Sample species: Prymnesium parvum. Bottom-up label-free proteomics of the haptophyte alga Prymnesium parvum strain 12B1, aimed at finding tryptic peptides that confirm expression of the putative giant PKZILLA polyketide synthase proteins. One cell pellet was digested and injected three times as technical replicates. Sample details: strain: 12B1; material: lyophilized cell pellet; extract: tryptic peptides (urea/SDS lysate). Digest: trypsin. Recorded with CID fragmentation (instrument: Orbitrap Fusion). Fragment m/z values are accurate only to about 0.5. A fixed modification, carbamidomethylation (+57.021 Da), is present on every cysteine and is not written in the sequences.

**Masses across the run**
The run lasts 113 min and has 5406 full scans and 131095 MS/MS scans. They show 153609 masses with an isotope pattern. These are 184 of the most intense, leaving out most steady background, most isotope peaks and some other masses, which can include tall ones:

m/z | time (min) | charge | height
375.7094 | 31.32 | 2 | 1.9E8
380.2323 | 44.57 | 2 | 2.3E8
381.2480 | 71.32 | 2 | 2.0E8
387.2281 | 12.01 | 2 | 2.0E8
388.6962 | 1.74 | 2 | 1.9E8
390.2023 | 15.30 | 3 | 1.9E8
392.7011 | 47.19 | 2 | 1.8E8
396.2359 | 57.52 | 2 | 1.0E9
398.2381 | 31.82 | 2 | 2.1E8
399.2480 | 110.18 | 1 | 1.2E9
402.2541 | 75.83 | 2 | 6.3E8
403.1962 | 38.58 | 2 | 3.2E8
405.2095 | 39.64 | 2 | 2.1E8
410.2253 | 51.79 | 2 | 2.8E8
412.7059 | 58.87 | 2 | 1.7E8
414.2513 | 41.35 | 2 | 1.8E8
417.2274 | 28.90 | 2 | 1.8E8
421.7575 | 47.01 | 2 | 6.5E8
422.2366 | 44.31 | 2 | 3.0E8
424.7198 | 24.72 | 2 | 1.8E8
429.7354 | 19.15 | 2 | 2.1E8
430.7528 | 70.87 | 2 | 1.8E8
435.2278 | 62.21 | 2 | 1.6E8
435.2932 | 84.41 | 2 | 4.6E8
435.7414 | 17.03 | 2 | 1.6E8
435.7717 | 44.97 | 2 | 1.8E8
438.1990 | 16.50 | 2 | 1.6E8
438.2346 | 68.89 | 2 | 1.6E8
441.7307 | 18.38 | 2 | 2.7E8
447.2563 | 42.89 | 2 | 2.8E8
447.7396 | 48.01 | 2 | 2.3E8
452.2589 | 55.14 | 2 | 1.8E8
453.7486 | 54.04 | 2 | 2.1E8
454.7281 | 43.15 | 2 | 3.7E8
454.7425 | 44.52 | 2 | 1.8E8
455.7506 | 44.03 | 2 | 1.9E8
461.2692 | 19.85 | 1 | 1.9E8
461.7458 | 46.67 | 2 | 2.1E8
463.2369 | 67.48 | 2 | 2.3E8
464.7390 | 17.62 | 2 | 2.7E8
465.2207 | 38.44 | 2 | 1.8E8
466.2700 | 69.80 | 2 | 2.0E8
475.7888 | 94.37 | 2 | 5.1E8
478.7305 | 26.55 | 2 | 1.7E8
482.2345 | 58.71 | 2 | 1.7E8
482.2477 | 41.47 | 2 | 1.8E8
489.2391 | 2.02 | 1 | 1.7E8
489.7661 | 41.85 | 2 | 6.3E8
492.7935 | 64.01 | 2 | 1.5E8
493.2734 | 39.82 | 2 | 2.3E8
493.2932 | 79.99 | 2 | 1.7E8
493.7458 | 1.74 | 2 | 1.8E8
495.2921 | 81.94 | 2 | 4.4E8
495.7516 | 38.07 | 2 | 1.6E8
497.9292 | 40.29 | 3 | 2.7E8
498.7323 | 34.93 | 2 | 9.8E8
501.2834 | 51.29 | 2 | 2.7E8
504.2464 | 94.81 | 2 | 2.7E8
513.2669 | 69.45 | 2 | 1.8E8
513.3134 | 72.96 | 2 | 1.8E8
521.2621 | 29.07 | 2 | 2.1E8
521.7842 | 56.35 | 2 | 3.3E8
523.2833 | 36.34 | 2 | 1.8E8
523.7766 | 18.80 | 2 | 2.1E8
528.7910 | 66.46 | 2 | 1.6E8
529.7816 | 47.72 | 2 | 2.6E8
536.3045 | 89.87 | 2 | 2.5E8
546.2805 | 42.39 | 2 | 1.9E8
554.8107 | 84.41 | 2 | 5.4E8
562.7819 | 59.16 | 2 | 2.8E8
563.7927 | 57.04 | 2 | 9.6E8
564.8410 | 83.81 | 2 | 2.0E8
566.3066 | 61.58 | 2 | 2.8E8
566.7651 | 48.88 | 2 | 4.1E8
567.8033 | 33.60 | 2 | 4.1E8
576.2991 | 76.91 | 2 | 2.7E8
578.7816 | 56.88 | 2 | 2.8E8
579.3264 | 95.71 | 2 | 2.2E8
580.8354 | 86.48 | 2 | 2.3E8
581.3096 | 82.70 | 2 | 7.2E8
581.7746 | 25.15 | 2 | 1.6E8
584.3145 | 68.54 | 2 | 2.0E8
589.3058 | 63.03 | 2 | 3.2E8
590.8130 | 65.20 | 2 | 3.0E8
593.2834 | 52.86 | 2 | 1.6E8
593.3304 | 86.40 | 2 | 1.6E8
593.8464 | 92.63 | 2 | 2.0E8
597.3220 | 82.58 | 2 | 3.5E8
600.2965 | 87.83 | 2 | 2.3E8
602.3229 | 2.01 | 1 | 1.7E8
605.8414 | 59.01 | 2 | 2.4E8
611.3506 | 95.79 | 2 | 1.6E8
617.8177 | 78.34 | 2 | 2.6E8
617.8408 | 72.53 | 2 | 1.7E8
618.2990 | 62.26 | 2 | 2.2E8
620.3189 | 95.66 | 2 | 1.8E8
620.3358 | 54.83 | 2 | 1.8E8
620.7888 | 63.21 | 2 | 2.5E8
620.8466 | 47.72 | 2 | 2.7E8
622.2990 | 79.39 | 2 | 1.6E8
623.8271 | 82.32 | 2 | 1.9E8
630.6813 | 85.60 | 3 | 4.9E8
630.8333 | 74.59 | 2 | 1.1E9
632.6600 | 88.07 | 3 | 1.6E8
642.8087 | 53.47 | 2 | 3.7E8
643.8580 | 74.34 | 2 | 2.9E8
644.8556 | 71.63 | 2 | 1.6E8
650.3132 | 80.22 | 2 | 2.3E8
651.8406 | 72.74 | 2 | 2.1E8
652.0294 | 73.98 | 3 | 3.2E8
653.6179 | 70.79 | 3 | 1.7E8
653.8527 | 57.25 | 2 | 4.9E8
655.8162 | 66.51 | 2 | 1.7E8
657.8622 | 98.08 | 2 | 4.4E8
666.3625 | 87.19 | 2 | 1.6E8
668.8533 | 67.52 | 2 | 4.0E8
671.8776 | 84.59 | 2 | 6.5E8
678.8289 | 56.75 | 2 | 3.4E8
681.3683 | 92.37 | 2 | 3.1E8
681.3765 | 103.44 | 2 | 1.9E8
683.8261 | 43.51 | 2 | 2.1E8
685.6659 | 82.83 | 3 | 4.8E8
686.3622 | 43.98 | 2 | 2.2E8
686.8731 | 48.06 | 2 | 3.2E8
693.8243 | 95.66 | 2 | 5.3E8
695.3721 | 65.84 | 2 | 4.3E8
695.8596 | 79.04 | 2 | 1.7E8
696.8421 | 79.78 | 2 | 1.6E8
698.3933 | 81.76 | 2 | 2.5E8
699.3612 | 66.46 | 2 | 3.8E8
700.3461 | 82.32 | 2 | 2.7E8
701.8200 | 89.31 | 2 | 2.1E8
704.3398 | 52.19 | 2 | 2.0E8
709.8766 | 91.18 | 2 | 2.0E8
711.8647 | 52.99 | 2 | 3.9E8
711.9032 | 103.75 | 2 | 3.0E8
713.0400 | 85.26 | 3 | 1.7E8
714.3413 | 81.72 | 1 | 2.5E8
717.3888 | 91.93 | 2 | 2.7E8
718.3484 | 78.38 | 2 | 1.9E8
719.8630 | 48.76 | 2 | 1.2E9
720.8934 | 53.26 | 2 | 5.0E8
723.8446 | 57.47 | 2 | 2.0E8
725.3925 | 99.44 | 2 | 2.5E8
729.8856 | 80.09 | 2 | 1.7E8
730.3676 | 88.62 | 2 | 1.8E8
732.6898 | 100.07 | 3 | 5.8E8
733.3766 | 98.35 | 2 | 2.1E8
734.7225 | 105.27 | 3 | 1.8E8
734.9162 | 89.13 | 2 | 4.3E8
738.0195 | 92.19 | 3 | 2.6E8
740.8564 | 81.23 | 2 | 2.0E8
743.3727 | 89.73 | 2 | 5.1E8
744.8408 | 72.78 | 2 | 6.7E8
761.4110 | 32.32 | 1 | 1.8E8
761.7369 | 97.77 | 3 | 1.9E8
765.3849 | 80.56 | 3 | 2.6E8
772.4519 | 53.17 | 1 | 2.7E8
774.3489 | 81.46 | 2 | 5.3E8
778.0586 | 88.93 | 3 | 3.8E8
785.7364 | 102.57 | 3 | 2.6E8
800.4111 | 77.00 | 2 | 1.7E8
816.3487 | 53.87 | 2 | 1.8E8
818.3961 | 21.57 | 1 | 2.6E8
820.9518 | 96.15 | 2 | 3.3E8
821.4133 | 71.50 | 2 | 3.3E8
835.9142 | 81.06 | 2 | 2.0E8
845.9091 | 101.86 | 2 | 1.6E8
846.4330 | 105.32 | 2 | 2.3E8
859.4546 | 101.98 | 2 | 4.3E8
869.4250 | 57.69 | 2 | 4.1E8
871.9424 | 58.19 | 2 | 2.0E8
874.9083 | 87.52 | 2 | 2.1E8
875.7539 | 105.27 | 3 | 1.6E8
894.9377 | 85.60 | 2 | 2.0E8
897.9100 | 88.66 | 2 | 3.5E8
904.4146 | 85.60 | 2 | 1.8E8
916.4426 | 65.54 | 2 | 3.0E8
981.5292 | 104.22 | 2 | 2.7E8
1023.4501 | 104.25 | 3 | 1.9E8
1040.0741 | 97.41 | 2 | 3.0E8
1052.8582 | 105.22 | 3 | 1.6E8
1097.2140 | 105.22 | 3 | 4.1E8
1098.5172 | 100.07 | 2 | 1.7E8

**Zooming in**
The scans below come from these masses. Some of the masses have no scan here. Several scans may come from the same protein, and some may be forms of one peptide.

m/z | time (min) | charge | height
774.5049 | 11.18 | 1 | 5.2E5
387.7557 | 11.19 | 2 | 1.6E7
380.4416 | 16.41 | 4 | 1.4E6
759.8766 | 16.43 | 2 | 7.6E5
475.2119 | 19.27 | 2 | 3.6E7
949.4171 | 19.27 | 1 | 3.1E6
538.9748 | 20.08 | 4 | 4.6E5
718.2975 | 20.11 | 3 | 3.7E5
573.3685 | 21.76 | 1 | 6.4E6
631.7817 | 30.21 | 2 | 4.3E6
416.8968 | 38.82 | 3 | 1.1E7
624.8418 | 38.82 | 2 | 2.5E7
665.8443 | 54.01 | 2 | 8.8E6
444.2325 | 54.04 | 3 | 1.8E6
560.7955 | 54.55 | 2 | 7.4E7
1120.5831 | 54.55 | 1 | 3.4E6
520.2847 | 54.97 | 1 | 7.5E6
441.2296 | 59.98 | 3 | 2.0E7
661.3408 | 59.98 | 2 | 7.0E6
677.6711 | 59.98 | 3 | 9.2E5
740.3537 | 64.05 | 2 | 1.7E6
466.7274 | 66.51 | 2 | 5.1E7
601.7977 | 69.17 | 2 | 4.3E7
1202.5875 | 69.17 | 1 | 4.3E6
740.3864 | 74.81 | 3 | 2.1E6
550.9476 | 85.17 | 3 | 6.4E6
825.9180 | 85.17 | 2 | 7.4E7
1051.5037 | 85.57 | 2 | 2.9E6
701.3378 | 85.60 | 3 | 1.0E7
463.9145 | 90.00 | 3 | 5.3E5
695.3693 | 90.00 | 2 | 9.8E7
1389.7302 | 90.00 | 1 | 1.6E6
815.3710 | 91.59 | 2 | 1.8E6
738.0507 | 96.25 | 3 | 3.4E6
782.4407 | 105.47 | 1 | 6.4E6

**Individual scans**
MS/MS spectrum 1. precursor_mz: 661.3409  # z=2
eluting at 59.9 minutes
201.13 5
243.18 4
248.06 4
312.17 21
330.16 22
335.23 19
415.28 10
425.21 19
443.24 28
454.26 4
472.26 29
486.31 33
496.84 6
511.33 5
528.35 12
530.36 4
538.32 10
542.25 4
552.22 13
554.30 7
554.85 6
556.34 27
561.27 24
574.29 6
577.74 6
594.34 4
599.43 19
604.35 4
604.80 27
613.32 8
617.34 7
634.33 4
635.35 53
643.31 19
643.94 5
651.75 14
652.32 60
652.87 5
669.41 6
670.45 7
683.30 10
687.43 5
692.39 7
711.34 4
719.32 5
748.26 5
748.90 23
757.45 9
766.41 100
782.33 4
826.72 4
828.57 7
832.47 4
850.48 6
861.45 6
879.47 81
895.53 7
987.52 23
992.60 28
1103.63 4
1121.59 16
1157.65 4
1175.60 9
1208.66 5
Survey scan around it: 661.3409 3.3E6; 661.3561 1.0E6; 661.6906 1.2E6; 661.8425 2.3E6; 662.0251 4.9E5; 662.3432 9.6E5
Top hit: LSELLMYHSTK - firm
Source protein: Histidine kinase/HSP90-like ATPase domain-containing protein (AB1Y20_015933, A0AB34K262)
Peak annotations: b2 (201.13); y2 (248.06); b3-18 (312.17); b3 (330.16); y3 (335.23); a4 (415.28); b4-18 (425.21); b4 (443.24); y4-18 (454.26); y4 (472.26); y8(2+) (496.84); a5 (528.35); b5-18 (538.32); b5 (556.34); y9(2+) (561.27); y10(2+) (604.80); y5-18 (617.34); y5 (635.35); parent-18(2+) (652.32); b6-18 (669.41); b6 (687.43); y6 (766.41); b7-18 (832.47); b7 (850.48); y7-18 (861.45); y7 (879.47); b8 (987.52); y8 (992.60); y9-18 (1103.63); y9 (1121.59); b10-18 (1157.65); b10 (1175.60); y10 (1208.66)

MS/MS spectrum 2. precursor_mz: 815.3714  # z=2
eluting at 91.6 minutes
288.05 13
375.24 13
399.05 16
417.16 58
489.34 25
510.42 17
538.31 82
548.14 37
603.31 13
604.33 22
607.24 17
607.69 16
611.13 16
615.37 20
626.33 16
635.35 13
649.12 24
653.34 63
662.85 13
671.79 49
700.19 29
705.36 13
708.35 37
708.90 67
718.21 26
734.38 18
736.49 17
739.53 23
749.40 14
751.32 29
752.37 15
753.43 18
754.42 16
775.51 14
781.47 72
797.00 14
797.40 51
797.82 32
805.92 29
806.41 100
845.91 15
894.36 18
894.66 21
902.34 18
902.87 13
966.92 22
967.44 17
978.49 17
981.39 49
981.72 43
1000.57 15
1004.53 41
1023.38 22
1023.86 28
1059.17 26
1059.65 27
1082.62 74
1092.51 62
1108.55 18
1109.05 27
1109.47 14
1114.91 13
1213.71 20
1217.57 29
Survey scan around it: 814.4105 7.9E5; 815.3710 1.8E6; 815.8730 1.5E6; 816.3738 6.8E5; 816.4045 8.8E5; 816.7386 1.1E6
Top hit: (+27.99)-SGDEMTSLKDYISR - good
Source protein: Histidine kinase/HSP90-like ATPase domain-containing protein (AB1Y20_015933, A0AB34K262)
Peak annotations: b3 (288.05); y3 (375.24); b4-18 (399.05); b4 (417.16); y4 (538.31); b5 (548.14); y5-18 (635.35); b6 (649.12); y5 (653.34); y11(2+) (671.79); b7-18 (718.21); y6 (781.47); parent-18(2+) (806.41); y7 (894.66); y8 (981.39); y9 (1082.62); b10 (1092.51); y10 (1213.71)

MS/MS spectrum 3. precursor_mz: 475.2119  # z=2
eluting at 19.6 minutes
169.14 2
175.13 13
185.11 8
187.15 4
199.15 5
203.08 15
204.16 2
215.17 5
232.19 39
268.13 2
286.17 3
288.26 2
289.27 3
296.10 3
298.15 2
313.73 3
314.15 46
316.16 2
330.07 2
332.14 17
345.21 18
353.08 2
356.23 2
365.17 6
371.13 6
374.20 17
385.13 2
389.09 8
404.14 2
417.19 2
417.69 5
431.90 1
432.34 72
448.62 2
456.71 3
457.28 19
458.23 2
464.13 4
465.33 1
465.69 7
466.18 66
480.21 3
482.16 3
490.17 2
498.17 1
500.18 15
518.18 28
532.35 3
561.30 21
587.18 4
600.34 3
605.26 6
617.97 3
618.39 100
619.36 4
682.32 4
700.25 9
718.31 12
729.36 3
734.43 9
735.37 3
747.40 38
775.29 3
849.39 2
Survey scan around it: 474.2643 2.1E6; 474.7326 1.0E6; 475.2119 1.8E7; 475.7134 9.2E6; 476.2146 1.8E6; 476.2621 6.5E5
Top hit: DSEGESLGR - firm
Source protein: Histidine kinase/HSP90-like ATPase domain-containing protein (AB1Y20_015933, A0AB34K262)
Peak annotations: y1 or a2 (175.13); b2-18 (185.11); b2 (203.08); y2-17 (215.17); y2 (232.19); b3-18 (314.15); b3 (332.14); y3 (345.21); b4-18 (371.13); y7(2+) (374.20); b4 (389.09); y8(2+) (417.69); y4 (432.34); parent-18(2+) (466.18); b5-18 (500.18); b5 (518.18); y5 (561.30); b6-18 (587.18); y6-18 (600.34); b6 (605.26); y6 (618.39); y6+i (619.36); b7-18 (700.25); b7 (718.31); y7-18 (729.36); y7 (747.40); b8 (775.29)

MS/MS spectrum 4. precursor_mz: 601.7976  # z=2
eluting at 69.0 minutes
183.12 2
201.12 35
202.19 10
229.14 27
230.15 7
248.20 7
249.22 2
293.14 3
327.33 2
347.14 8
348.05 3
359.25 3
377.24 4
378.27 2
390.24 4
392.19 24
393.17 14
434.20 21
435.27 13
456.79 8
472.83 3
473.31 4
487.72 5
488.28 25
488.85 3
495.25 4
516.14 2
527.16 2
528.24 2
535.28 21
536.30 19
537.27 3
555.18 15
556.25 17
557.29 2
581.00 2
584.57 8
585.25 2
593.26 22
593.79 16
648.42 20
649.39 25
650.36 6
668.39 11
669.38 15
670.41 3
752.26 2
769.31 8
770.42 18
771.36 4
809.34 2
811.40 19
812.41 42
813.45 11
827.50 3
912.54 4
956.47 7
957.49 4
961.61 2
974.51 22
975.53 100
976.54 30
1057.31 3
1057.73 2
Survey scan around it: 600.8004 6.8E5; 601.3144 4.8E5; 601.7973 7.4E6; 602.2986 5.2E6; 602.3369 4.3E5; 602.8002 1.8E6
Top hit: DIYYITGETK - firm
Source protein: Histidine kinase/HSP90-like ATPase domain-containing protein (AB1Y20_015933, A0AB34K262)
Peak annotations: a2 (201.12); b2 (229.14); y2 (248.20); y3-18 (359.25); y3 (377.24); b3 (392.19); y4 (434.20); y8(2+) (487.72); y5 (535.28); b4 (555.18); y6 (648.42); b5 (668.39); b6 (769.31); y7 (811.40); y8-18 (956.47); y8 (974.51)

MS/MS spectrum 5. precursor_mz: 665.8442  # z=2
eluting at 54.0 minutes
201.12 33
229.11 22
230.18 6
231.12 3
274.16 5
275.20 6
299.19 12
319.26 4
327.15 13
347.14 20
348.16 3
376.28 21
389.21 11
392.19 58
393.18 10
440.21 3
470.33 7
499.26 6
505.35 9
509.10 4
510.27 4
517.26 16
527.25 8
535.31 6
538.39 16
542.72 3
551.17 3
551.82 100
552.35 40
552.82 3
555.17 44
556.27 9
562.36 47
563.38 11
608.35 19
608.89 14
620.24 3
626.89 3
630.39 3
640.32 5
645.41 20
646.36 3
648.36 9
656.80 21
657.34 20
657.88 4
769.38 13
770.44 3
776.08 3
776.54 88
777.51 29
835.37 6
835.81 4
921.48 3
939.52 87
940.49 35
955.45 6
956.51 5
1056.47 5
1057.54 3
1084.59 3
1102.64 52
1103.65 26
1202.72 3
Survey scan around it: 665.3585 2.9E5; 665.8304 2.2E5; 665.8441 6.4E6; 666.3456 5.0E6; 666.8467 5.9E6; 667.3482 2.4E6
Against scan 4, the neutral mass is about 128.09 Da heavier. Recurring here: scan 4's b2, b3, b4 and b6. Moved by the same mass: that scan's y2 to 376.28 (y3 here), y3 to 505.35 (y4 here), y4 to 562.36 (y5 here), y6 to 776.54 (y7 here), y7 to 939.52 (y8 here).
Top hit: DIYYITGETKK - firm
Source protein: Histidine kinase/HSP90-like ATPase domain-containing protein (AB1Y20_015933, A0AB34K262)
Peak annotations: a2 (201.12); b2 (229.11); y2 (275.20); y3 (376.28); y7(2+) (389.21); b3 (392.19); b3+i (393.18); y8(2+) (470.33); y4 (505.35); a4 (527.25); y9(2+) (551.82); b4 (555.17); b4+i (556.27); y5 (562.36); y5+i (563.38); y10(2+) (608.35); a5 (640.32); y6-18 (645.41); parent-18(2+) (656.80); b6 (769.38); b6+i (770.44); y7 (776.54); y7+i (777.51); y8-18 (921.48); y8 (939.52); y8+i (940.49); b8 (955.45); b9 (1056.47); b9+i (1057.54); y9-18 (1084.59); y9 (1102.64); y9+i (1103.65)

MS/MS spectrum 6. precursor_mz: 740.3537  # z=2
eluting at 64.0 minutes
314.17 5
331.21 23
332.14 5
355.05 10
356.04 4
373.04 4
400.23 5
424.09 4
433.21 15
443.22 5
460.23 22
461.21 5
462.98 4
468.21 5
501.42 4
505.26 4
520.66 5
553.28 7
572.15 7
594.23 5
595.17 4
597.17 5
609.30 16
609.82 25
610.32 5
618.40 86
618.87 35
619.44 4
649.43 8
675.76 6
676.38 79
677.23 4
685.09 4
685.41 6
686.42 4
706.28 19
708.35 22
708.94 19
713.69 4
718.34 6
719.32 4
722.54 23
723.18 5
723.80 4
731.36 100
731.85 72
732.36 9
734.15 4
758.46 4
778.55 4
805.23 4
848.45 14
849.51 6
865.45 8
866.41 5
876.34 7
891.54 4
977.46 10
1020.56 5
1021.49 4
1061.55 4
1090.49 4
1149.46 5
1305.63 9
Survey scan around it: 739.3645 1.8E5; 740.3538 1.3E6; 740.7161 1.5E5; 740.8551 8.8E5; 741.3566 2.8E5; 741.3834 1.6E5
Top hit: EDQLEYLEERR - firm
Source protein: Histidine kinase/HSP90-like ATPase domain-containing protein (AB1Y20_015933, A0AB34K262)
Peak annotations: y2-17 (314.17); y2 (331.21); b3-18 (355.05); b3 (373.04); y6(2+) (433.21); y3-17 (443.22); y3 (460.23); y3+i (461.21); b4-18 (468.21); b5-18 (597.17); y9-18(2+) (609.30); y9(2+) (618.40); y5-17 (685.41); parent-18(2+) (731.36); y6-17 (848.45); y6-17+i (849.51); y6 (865.45); y6+i (866.41); b7 (891.54); y7-17 (977.46); b8 (1020.56); y8-17 (1090.49); b9 (1149.46); b10 (1305.63)

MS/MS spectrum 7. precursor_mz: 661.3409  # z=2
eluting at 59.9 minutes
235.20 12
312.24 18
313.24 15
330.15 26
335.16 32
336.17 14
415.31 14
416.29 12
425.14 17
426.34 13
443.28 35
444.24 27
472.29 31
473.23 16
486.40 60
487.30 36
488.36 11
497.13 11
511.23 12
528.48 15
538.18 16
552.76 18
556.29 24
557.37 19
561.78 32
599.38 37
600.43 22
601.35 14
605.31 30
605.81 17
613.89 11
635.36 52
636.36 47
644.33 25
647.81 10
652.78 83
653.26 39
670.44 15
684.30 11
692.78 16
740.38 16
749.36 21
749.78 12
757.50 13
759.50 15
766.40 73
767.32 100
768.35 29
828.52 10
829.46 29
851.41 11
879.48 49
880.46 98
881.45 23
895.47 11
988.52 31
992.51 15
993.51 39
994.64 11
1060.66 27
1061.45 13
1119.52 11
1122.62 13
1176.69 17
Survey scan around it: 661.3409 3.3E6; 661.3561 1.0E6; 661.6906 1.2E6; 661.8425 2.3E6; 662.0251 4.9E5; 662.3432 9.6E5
Same precursor as scan 1 and at about the same time. The peaks in common include scan 1's b4, b5, y3, y4, y5, y6, y7 and y8.
Top hit: LSELLMYHSTK - firm
Source protein: Histidine kinase/HSP90-like ATPase domain-containing protein (AB1Y20_015933, A0AB34K262)
Peak annotations: b3-18 (312.24); b3 (330.15); y3 (335.16); a4 (415.31); b4 (443.28); y4 (472.29); b5 (556.29); y9(2+) (561.78); y5 (635.36); parent-18(2+) (652.78); y6-17 (749.36); y6 (766.40); y7 (879.48); y8 (992.51)

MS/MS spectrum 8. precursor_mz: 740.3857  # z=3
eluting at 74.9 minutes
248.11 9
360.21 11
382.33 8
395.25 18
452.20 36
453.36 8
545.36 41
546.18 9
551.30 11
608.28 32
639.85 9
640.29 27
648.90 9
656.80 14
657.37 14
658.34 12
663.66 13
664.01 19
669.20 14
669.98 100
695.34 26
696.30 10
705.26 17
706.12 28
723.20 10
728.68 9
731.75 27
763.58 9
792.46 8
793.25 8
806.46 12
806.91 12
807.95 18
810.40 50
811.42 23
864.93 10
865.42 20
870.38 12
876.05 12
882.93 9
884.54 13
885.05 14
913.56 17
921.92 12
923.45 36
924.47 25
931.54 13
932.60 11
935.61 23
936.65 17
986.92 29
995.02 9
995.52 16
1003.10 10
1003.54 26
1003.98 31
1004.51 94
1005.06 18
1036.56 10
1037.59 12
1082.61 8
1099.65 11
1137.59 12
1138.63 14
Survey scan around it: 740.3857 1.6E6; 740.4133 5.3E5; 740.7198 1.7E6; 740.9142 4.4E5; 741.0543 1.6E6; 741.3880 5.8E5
Top hit: LVPDKSNNTLTIIDSGVGM(+15.99)TK - firm
Source protein: Histidine kinase/HSP90-like ATPase domain-containing protein (AB1Y20_015933, A0AB34K262)
Peak annotations: y2 (248.11); y3 (395.25); y4 (452.20); y4+i (453.36); y5 (551.30); y6 (608.28); b12-18(2+) (639.85); b6 (640.29); b12(2+) (648.90); y19(3+) (669.98); y7 (695.34); y7+i (696.30); b15(2+) (806.91); y8 (810.40); y8+i (811.42); b17(2+) (884.54); y9 (923.45); y9+i (924.47); y19(2+) (1003.98); y10 (1036.56); b10 (1082.61); y11 (1137.59)

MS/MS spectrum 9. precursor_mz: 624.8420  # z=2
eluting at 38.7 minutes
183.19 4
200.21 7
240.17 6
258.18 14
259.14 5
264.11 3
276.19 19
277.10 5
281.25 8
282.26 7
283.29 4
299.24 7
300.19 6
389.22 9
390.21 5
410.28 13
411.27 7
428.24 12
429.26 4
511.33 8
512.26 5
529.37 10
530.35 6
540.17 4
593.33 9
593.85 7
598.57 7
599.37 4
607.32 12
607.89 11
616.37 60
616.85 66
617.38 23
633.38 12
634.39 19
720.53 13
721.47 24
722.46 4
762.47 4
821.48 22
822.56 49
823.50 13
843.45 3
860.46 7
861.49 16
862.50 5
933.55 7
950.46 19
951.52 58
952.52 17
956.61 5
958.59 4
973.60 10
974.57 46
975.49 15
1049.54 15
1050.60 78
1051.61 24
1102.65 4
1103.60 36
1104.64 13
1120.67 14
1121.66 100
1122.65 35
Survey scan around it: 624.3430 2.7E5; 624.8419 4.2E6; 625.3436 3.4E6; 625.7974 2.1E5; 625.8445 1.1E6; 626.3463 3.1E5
Top hit: KAVETSPFIEK - firm
Source protein: Histidine kinase/HSP90-like ATPase domain-containing protein (AB1Y20_015933, A0AB34K262)
Peak annotations: b2-17 (183.19); b2 (200.21); y2-18 (258.18); y2 (276.19); b3-18 (281.25); b3 (299.24); y3 (389.22); b4-18 (410.28); b4 (428.24); b4+i (429.26); b5-18 (511.33); b5 (529.37); y5 (633.38); y6 (720.53); y7 (821.48); b8-17 (843.45); b8 (860.46); y8-17 (933.55); y8 (950.46); b9-17 (956.61); b9 (973.60); y9 (1049.54); y10-17 (1103.60); y10-17+i (1104.64); y10 (1120.67)

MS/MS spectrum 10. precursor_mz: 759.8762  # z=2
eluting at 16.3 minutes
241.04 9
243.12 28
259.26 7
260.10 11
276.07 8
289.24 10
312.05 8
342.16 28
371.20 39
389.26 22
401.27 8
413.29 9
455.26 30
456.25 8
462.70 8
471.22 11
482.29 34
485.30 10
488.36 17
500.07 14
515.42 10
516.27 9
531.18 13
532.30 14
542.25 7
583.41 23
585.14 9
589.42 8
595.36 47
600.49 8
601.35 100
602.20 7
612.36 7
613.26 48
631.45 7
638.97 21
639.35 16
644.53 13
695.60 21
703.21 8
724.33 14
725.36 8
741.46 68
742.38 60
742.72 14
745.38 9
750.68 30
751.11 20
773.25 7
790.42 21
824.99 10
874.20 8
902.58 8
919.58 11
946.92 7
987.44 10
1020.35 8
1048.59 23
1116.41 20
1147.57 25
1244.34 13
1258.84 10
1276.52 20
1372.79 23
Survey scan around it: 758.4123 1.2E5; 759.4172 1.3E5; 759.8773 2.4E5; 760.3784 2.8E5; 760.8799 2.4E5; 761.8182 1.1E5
Top hit: IEEVEEEEEKKK - firm
Source protein: Histidine kinase/HSP90-like ATPase domain-containing protein (AB1Y20_015933, A0AB34K262)
Peak annotations: b2 (243.12); b4 (471.22); y4 (532.30); y10(2+) (638.97); y11(2+) (703.21); parent-18(2+) (750.68); y6-17 (773.25); y6 (790.42); y7 (919.58); b8 (987.44); y8 (1048.59); b9 (1116.41); y9 (1147.57); y10 (1276.52)

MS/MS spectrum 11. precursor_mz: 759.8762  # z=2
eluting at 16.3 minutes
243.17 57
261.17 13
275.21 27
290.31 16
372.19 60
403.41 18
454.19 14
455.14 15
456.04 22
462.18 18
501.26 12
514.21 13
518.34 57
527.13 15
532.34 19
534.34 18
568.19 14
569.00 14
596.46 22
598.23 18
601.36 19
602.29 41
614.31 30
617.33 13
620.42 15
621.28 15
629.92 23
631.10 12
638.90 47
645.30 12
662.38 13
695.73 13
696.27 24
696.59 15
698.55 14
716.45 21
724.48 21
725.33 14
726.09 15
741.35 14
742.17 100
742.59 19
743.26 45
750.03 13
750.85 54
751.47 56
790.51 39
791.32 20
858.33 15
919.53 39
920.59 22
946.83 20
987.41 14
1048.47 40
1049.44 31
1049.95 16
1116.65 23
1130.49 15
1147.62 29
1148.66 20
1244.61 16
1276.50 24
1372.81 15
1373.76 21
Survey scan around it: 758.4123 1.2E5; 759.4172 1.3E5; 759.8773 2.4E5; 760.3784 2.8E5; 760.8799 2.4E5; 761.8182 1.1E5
Same precursor as scan 10 and at about the same time. Shared peaks include that scan's b2, b8, y4, y6, y7, y8, y9 and y10(2+).
Top hit: IEEVEEEEEKKK - firm
Source protein: Histidine kinase/HSP90-like ATPase domain-containing protein (AB1Y20_015933, A0AB34K262)
Peak annotations: b2 (243.17); y2 (275.21); b3 (372.19); y3 (403.41); y4 (532.34); y10(2+) (638.90); parent-18(2+) (750.85); y6 (790.51); y6+i (791.32); b7 (858.33); y7 (919.53); y7+i (920.59); b8 (987.41); y8 (1048.47); y8+i (1049.44); y9 (1147.62); y9+i (1148.66); b10 (1244.61); b11 (1372.81)

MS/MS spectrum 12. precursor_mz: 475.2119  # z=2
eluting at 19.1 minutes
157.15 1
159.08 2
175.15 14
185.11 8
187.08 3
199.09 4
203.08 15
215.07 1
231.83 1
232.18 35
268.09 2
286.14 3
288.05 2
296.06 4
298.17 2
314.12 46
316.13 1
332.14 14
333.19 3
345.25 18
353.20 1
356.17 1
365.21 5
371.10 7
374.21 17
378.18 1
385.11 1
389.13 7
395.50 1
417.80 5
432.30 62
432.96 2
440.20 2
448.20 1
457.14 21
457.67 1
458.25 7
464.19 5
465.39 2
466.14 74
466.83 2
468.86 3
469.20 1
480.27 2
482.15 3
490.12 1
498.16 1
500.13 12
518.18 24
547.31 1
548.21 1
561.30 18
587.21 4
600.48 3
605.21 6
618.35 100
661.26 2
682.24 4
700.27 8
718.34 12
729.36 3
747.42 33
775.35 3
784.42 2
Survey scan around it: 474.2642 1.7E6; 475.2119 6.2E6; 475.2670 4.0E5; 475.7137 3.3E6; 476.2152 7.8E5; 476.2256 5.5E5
The same precursor as scan 3. Shared peaks include that scan's y2, y3, y4, y5, y6, y7, y7(2+) and y8(2+).
Top hit: DSEGESLGR - firm
Source protein: Histidine kinase/HSP90-like ATPase domain-containing protein (AB1Y20_015933, A0AB34K262)
Peak annotations: y1 or a2 (175.15); b2-18 (185.11); b2 (203.08); y2 (232.18); b3-18 (314.12); b3 (332.14); y3 (345.25); b4-18 (371.10); y7(2+) (374.21); b4 (389.13); y8(2+) (417.80); y4 (432.30); parent-18(2+) (466.14); b5-18 (500.13); b5 (518.18); y5 (561.30); b6-18 (587.21); y6-18 (600.48); b6 (605.21); y6 (618.35); b7-18 (700.27); b7 (718.34); y7-18 (729.36); y7 (747.42); b8 (775.35)

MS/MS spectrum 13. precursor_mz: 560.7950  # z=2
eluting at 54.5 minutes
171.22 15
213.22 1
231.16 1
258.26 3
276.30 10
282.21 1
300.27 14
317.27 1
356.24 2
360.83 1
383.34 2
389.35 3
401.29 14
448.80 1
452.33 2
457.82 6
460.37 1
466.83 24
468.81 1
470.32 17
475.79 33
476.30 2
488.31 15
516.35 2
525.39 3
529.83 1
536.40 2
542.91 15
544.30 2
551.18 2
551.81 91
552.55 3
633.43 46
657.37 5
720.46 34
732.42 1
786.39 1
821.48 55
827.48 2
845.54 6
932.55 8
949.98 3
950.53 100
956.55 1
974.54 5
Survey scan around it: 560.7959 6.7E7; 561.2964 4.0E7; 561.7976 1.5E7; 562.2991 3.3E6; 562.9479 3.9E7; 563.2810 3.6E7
Against scan 9, the neutral mass is about 128.09 Da lighter. The peaks in common include scan 9's y2, y3, y5, y6, y7 and y8. Moved by the same mass: scan 9's b3 to 171.22 (b2 here), b4 to 300.27 (b3 here), b5 to 401.29 (b4 here), b8 to 732.42 (b7 here), b9 to 845.54 (b8 here).
Top hit: AVETSPFIEK - firm
Source protein: Histidine kinase/HSP90-like ATPase domain-containing protein (AB1Y20_015933, A0AB34K262)
Peak annotations: b2 (171.22); y2-18 (258.26); y2 (276.30); b3 (300.27); y3 (389.35); b4 (401.29); y8-18(2+) (466.83); b5-18 (470.32); y8(2+) (475.79); b5 (488.31); y9(2+) (525.39); y4 (536.40); parent-18(2+) (551.81); y5 (633.43); y6 (720.46); b7 (732.42); y7 (821.48); b8 (845.54); y8-18 (932.55); y8 (950.53); b9 (974.54)

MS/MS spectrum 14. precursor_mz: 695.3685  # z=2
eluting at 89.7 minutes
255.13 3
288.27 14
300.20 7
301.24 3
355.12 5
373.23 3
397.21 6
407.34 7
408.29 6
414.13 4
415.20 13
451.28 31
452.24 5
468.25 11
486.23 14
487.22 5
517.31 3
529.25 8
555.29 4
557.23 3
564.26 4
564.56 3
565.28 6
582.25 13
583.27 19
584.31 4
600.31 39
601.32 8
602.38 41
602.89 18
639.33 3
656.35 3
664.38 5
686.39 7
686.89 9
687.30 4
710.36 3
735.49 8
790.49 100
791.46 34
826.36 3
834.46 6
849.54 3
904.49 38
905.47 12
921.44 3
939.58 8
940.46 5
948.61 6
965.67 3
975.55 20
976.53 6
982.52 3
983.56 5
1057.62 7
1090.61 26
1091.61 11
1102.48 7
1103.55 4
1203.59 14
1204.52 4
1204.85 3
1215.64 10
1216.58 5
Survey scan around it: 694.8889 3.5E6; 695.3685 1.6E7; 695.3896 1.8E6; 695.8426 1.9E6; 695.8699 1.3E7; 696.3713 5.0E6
Top hit: SVLDANPELYIR - firm
Source protein: Histidine kinase/HSP90-like ATPase domain-containing protein (AB1Y20_015933, A0AB34K262)
Peak annotations: y2 (288.27); b3 (300.20); b4-18 (397.21); b4 (415.20); y3 (451.28); y3+i (452.24); b5-18 (468.25); b5 (486.23); b5+i (487.22); y4 (564.26); b6-18 (582.25); b6-17 (583.27); b6-17+i (584.31); b6 (600.31); b6+i (601.32); y10(2+) (602.38); parent-18(2+) (686.39); y6 (790.49); y6+i (791.46); b8 (826.36); y7 (904.49); y7+i (905.47); b9-18 (921.44); b9 (939.58); b9+i (940.46); y8 (975.55); y8+i (976.53); y9 (1090.61); y9+i (1091.61); b10 (1102.48); b10+i (1103.55); y10 (1203.59); y10+i (1204.52); b11 (1215.64); b11+i (1216.58)

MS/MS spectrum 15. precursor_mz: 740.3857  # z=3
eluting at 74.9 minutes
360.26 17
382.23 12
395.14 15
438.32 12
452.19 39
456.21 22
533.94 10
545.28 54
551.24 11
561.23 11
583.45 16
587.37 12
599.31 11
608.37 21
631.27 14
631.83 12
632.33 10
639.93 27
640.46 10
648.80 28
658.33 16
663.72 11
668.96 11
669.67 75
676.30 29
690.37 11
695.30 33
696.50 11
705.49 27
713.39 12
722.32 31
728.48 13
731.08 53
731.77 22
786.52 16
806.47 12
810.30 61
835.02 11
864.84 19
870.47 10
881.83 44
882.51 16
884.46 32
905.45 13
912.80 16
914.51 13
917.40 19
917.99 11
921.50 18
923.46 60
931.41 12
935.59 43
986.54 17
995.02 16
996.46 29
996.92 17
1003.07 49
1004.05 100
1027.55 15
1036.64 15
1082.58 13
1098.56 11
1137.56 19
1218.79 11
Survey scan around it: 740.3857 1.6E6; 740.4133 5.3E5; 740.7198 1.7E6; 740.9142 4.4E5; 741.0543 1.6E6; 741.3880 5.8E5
Same precursor as scan 8 and at about the same time. The peaks in common include that scan's y5, y6, y7, y8, y9, y11, y19(2+) and y19(3+).
Top hit: LVPDKSNNTLTIIDSGVGM(+15.99)TK - firm
Source protein: Histidine kinase/HSP90-like ATPase domain-containing protein (AB1Y20_015933, A0AB34K262)
Peak annotations: y3 (395.14); y4 (452.19); y5 (551.24); b11-18(2+) (583.45); y6 (608.37); b12-18(2+) (639.93); b12(2+) (648.80); y19(3+) (669.67); y13(2+) (676.30); y7 (695.30); b13(2+) (705.49); b15(2+) (806.47); y8 (810.30); b16(2+) (835.02); b17(2+) (884.46); y9-18 (905.45); y9 (923.46); b19(2+) (986.54); y19(2+) (1004.05); b10 (1082.58); y11 (1137.56)

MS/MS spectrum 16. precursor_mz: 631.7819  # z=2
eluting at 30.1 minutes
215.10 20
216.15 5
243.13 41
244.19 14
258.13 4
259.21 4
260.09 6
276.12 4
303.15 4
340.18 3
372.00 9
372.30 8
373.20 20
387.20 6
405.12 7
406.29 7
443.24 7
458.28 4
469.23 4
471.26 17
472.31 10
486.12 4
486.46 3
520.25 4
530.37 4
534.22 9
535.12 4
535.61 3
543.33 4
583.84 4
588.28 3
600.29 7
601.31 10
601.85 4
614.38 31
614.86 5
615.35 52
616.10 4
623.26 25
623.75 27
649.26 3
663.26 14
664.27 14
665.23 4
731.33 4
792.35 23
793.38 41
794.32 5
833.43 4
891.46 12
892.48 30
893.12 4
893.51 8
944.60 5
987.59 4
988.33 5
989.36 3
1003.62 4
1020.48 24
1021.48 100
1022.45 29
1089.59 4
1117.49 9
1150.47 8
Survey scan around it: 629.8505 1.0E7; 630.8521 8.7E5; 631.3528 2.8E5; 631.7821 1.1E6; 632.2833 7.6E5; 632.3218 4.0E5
Against scan 10, the neutral mass is about 256.19 Da lighter. The peaks in common include scan 10's b2 and b4. Shifted by that mass: scan 10's y4 to 276.12 (y2 here), y6 to 534.22 (y4 here), y7 to 663.26 (y5 here), y8 to 792.35 (y6 here), y9 to 891.46 (y7 here).
Top hit: IEEVEEEEEK - firm
Source protein: Histidine kinase/HSP90-like ATPase domain-containing protein (AB1Y20_015933, A0AB34K262)
Peak annotations: a2 (215.10); b2 (243.13); y2-18 (258.13); y2-17 (259.21); y2 (276.12); b3 (372.00); y3-18 (387.20); y3 (405.12); a4 (443.24); b4 (471.26); y4 (534.22); b5 (600.29); parent-17(2+) (623.75); y5 (663.26); y6 (792.35); y7 (891.46); y8 (1020.48)

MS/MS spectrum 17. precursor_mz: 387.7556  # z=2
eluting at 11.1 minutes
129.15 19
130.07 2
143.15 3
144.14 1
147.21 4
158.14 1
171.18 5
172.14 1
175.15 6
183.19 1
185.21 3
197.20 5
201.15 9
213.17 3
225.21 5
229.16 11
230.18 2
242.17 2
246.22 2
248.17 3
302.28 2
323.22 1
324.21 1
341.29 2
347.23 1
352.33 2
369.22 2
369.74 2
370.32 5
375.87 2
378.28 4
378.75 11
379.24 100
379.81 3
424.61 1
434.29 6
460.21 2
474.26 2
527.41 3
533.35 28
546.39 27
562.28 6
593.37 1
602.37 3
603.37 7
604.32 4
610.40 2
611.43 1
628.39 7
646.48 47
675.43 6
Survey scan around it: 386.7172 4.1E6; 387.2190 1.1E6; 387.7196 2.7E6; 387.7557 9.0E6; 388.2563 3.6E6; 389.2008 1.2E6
Top hit: KLVSVTK - firm
Source protein: Histidine kinase/HSP90-like ATPase domain-containing protein (AB1Y20_015933, A0AB34K262)
Peak annotations: y1-18 (129.15); y1 (147.21); b2-17 (225.21); y2 (248.17); parent-18(2+) (379.24); y4 (434.29); b5 (527.41); y5 (533.35); y6 (646.48)

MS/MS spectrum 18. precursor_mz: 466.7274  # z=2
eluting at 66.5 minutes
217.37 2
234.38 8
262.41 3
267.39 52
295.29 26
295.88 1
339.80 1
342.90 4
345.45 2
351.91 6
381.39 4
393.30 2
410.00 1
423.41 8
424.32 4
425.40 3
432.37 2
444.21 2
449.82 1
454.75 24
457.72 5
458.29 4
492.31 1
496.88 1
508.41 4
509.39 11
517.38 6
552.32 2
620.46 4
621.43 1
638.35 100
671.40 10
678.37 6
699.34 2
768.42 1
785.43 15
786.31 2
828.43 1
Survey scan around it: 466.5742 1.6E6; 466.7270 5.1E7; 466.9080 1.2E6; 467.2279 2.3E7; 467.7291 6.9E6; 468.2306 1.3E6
Top hit: FFEQFSK - firm
Source protein: Histidine kinase/HSP90-like ATPase domain-containing protein (AB1Y20_015933, A0AB34K262)
Peak annotations: y2 (234.38); a2 (267.39); b2 (295.29); y3 (381.39); y6(2+) (393.30); y4 (509.39); y5-18 (620.46); y5 (638.35); a5 (671.40); b5 (699.34); y6 (785.43)

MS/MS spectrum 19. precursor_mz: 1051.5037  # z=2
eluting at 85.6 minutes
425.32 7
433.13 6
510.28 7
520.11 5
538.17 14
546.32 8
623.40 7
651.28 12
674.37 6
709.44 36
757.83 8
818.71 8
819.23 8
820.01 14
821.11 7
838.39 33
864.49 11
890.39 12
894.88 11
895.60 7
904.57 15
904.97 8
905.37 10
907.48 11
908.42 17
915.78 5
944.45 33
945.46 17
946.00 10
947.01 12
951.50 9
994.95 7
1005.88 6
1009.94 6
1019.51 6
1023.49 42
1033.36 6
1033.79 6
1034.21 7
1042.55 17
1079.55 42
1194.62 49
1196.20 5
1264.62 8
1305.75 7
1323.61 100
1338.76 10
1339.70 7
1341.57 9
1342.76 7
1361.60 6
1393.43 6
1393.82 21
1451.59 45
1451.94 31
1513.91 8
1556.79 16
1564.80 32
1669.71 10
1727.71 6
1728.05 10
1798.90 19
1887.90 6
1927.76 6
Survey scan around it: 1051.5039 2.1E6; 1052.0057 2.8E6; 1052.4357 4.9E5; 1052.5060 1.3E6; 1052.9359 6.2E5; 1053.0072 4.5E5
Top hit: ITCYLKEDQLEYLEER - firm
Source protein: Histidine kinase/HSP90-like ATPase domain-containing protein (AB1Y20_015933, A0AB34K262)
Peak annotations: y3 (433.13); a4 (510.28); b4-18 (520.11); b4 (538.17); y4 (546.32); a5 (623.40); b5 (651.28); y5 (709.44); y6 (838.39); y13(2+) (864.49); b7-18 (890.39); b7 (908.42); y14(2+) (944.45); y7 (951.50); y15(2+) (994.95); b8 (1023.49); parent-18(2+) (1042.55); y8 (1079.55); y9 (1194.62); b10 (1264.62); y10-18 (1305.75); y10 (1323.61); b11 (1393.82); y11 (1451.59); b12 (1556.79); y12 (1564.80); b13 (1669.71); y13 (1728.05); b14 (1798.90); y14 (1887.90); b15 (1927.76)

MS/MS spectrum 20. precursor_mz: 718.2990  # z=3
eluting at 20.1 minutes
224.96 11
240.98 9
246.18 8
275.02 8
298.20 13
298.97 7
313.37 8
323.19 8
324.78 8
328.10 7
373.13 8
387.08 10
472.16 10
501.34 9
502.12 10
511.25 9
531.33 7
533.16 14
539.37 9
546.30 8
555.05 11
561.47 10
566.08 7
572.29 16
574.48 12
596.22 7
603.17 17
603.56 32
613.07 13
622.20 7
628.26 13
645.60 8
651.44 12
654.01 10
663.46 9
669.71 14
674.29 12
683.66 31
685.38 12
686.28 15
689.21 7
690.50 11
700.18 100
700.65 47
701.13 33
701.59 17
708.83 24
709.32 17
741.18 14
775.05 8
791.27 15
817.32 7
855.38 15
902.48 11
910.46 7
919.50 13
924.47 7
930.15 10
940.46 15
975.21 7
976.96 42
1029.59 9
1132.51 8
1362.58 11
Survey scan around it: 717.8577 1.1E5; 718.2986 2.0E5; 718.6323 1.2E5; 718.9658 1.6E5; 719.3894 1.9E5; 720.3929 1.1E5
Top hit: TVDKEVDDDDDDEEEEKK - firm
Source protein: Histidine kinase/HSP90-like ATPase domain-containing protein (AB1Y20_015933, A0AB34K262)
Peak annotations: y2 (275.02); b3-18 (298.20); y8(2+) (511.25); y4 (533.16); b17(3+) (669.71); y11(2+) (683.66); y12(2+) (741.18); y6 or y13(2+) (791.27); y14(2+) (855.38); b8 (902.48); y15-18(2+) (910.46); y15(2+) (919.50); y16(2+) (976.96); b10 (1132.51); b12 (1362.58)

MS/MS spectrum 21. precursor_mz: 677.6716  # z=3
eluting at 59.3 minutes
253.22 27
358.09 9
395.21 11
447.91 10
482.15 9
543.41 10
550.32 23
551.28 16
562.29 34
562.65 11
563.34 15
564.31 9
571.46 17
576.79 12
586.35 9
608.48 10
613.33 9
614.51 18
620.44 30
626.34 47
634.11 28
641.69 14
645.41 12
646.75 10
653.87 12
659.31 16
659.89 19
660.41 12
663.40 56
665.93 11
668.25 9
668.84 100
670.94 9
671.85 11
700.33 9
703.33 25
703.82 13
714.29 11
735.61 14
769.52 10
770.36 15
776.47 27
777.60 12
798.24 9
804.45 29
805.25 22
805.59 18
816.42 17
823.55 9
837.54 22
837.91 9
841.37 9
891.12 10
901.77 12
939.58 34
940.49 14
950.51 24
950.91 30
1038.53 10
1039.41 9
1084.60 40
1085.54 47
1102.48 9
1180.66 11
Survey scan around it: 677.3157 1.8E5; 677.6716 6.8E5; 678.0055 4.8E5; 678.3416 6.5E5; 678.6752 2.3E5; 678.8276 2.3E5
Against scan 5, the neutral mass is about 700.32 Da heavier. Shared peaks include that scan's y5, y7, y8 and y10(2+).
Top hit: MPESQKDIYYITGETKK - firm
Source protein: Histidine kinase/HSP90-like ATPase domain-containing protein (AB1Y20_015933, A0AB34K262)
Peak annotations: y4(2+) (253.22); b3 (358.09); y5 (562.29); y10(2+) (608.48); y6-18 (645.41); y6 (663.40); y11(2+) (665.93); parent-18(3+) (671.85); b12(2+) (735.61); y7 (776.47); y7+i (777.60); b7 (816.42); y14(2+) (837.54); y8 (939.58); y8+i (940.49); y16(2+) (950.51); y9-17 (1085.54)

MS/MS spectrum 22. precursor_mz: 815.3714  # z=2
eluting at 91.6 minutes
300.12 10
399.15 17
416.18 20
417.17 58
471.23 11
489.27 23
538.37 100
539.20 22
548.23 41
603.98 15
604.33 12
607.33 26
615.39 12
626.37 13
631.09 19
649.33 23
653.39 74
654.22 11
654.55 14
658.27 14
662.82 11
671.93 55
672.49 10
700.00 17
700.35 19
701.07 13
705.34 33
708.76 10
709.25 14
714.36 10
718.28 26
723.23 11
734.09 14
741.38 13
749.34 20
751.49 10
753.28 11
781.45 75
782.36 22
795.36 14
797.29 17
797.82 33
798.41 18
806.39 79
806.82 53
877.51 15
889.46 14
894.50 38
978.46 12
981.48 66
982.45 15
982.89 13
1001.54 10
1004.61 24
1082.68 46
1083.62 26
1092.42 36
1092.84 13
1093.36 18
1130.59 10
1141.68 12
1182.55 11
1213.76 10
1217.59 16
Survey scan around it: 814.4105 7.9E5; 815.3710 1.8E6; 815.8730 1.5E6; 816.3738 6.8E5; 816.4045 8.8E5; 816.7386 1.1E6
Same precursor as scan 2 and at about the same time. Recurring here: scan 2's y4, y5, y6, y7, y8, y9, y10 and y11(2+).
Top hit: (+27.99)-SGDEMTSLKDYISR - good
Source protein: Histidine kinase/HSP90-like ATPase domain-containing protein (AB1Y20_015933, A0AB34K262)
Peak annotations: b4-18 (399.15); b4 (417.17); y4 (538.37); y4+i (539.20); b5 (548.23); y10(2+) (607.33); b6 (649.33); y5 (653.39); y5+i (654.22); y11(2+) (671.93); b7-18 (718.28); y6 (781.45); y6+i (782.36); parent-18(2+) (806.39); y7-17 (877.51); y7 (894.50); y8 (981.48); y8+i (982.45); y9 (1082.68); y9+i (1083.62); b10 (1092.42); y10 (1213.76)

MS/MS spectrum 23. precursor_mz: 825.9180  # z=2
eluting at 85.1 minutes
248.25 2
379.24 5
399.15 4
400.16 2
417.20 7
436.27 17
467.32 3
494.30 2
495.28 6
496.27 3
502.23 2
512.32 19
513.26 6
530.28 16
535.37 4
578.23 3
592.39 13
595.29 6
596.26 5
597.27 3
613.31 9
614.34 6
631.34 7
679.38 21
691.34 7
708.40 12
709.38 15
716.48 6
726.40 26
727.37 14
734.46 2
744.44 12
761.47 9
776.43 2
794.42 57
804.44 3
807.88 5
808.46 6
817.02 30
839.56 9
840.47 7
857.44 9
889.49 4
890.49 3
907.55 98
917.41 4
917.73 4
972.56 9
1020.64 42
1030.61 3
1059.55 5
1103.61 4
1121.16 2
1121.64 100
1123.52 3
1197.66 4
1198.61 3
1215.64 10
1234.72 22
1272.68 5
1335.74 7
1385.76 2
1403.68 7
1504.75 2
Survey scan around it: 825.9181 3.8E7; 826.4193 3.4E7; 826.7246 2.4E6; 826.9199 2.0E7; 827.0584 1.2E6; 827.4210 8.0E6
Top hit: SNNTLTIIDSGVGMTK - firm
Source protein: Histidine kinase/HSP90-like ATPase domain-containing protein (AB1Y20_015933, A0AB34K262)
Peak annotations: y2 (248.25); y3 (379.24); b4-18 (399.15); b4 (417.20); y4 (436.27); b5-18 (512.32); b5 (530.28); y5 (535.37); y6 (592.39); b6-18 (613.31); b6 (631.34); y7 (679.38); a7 (716.48); b7-18 (726.40); b7 (744.44); y8-18 (776.43); y8 (794.42); parent-18(2+) (817.02); b8-18 (839.56); b8 (857.44); y9-18 (889.49); y9 (907.55); b9 (972.56); y10 (1020.64); b10 (1059.55); y11-18 (1103.61); y11 (1121.64); b12-18 (1197.66); b12 (1215.64); y12 (1234.72); b13 (1272.68); y13 (1335.74); b14-18 (1385.76); b14 (1403.68); b15 (1504.75)

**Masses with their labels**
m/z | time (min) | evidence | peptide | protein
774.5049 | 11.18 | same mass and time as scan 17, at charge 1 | KLVSVTK | Histidine kinase/HSP90-like ATPase domain-containing protein (A0AB34K262)
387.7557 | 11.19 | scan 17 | KLVSVTK | Histidine kinase/HSP90-like ATPase domain-containing protein (A0AB34K262)
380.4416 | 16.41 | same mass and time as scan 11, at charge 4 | IEEVEEEEEKKK | Histidine kinase/HSP90-like ATPase domain-containing protein (A0AB34K262)
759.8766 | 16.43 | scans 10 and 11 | IEEVEEEEEKKK | Histidine kinase/HSP90-like ATPase domain-containing protein (A0AB34K262)
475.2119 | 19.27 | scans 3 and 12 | DSEGESLGR | Histidine kinase/HSP90-like ATPase domain-containing protein (A0AB34K262)
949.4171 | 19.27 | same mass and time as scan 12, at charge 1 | DSEGESLGR | Histidine kinase/HSP90-like ATPase domain-containing protein (A0AB34K262)
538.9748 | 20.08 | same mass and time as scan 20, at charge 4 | TVDKEVDDDDDDEEEEKK | Histidine kinase/HSP90-like ATPase domain-containing protein (A0AB34K262)
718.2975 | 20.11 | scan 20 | TVDKEVDDDDDDEEEEKK | Histidine kinase/HSP90-like ATPase domain-containing protein (A0AB34K262)
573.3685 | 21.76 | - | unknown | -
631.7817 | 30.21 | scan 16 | IEEVEEEEEK | Histidine kinase/HSP90-like ATPase domain-containing protein (A0AB34K262)
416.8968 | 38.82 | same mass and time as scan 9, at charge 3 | KAVETSPFIEK | Histidine kinase/HSP90-like ATPase domain-containing protein (A0AB34K262)
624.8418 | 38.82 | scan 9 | KAVETSPFIEK | Histidine kinase/HSP90-like ATPase domain-containing protein (A0AB34K262)
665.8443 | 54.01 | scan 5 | DIYYITGETKK | Histidine kinase/HSP90-like ATPase domain-containing protein (A0AB34K262)
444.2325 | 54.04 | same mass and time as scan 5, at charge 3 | DIYYITGETKK | Histidine kinase/HSP90-like ATPase domain-containing protein (A0AB34K262)
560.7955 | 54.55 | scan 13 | AVETSPFIEK | Histidine kinase/HSP90-like ATPase domain-containing protein (A0AB34K262)
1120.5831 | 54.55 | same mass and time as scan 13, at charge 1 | AVETSPFIEK | Histidine kinase/HSP90-like ATPase domain-containing protein (A0AB34K262)
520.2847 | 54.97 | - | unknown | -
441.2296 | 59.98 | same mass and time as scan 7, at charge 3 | LSELLMYHSTK | Histidine kinase/HSP90-like ATPase domain-containing protein (A0AB34K262)
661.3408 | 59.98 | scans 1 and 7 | LSELLMYHSTK | Histidine kinase/HSP90-like ATPase domain-containing protein (A0AB34K262)
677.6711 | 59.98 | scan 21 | MPESQKDIYYITGETKK | Histidine kinase/HSP90-like ATPase domain-containing protein (A0AB34K262)
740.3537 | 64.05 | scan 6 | EDQLEYLEERR | Histidine kinase/HSP90-like ATPase domain-containing protein (A0AB34K262)
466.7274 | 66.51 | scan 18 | FFEQFSK | Histidine kinase/HSP90-like ATPase domain-containing protein (A0AB34K262)
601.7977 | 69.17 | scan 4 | DIYYITGETK | Histidine kinase/HSP90-like ATPase domain-containing protein (A0AB34K262)
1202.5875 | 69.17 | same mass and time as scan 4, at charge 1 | DIYYITGETK | Histidine kinase/HSP90-like ATPase domain-containing protein (A0AB34K262)
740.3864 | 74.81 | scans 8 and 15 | LVPDKSNNTLTIIDSGVGM(+15.99)TK | Histidine kinase/HSP90-like ATPase domain-containing protein (A0AB34K262)
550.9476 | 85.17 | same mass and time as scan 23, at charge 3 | SNNTLTIIDSGVGMTK | Histidine kinase/HSP90-like ATPase domain-containing protein (A0AB34K262)
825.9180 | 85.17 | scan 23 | SNNTLTIIDSGVGMTK | Histidine kinase/HSP90-like ATPase domain-containing protein (A0AB34K262)
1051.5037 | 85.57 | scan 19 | ITCYLKEDQLEYLEER | Histidine kinase/HSP90-like ATPase domain-containing protein (A0AB34K262)
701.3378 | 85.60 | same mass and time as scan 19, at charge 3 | ITCYLKEDQLEYLEER | Histidine kinase/HSP90-like ATPase domain-containing protein (A0AB34K262)
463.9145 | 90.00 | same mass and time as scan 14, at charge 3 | SVLDANPELYIR | Histidine kinase/HSP90-like ATPase domain-containing protein (A0AB34K262)
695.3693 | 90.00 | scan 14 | SVLDANPELYIR | Histidine kinase/HSP90-like ATPase domain-containing protein (A0AB34K262)
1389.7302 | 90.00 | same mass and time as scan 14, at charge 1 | SVLDANPELYIR | Histidine kinase/HSP90-like ATPase domain-containing protein (A0AB34K262)
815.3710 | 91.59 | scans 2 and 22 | (+27.99)-SGDEMTSLKDYISR | Histidine kinase/HSP90-like ATPase domain-containing protein (A0AB34K262)
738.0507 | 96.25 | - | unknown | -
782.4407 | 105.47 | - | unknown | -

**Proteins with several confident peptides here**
- Scans 1, 2, 3, 4, 5, 6, 7, 8, 9, 10, 11, 12, 13, 14, 15, 16, 17, 18, 19, 20, 21, 22 and 23: 18 peptides of Histidine kinase/HSP90-like ATPase domain-containing protein (AB1Y20_015933, A0AB34K262). These scans cover residues 56-88, 173-181, 185-201, 224-241, 251-262, 427-433, 449-500 and 530-536 of its 717 residues.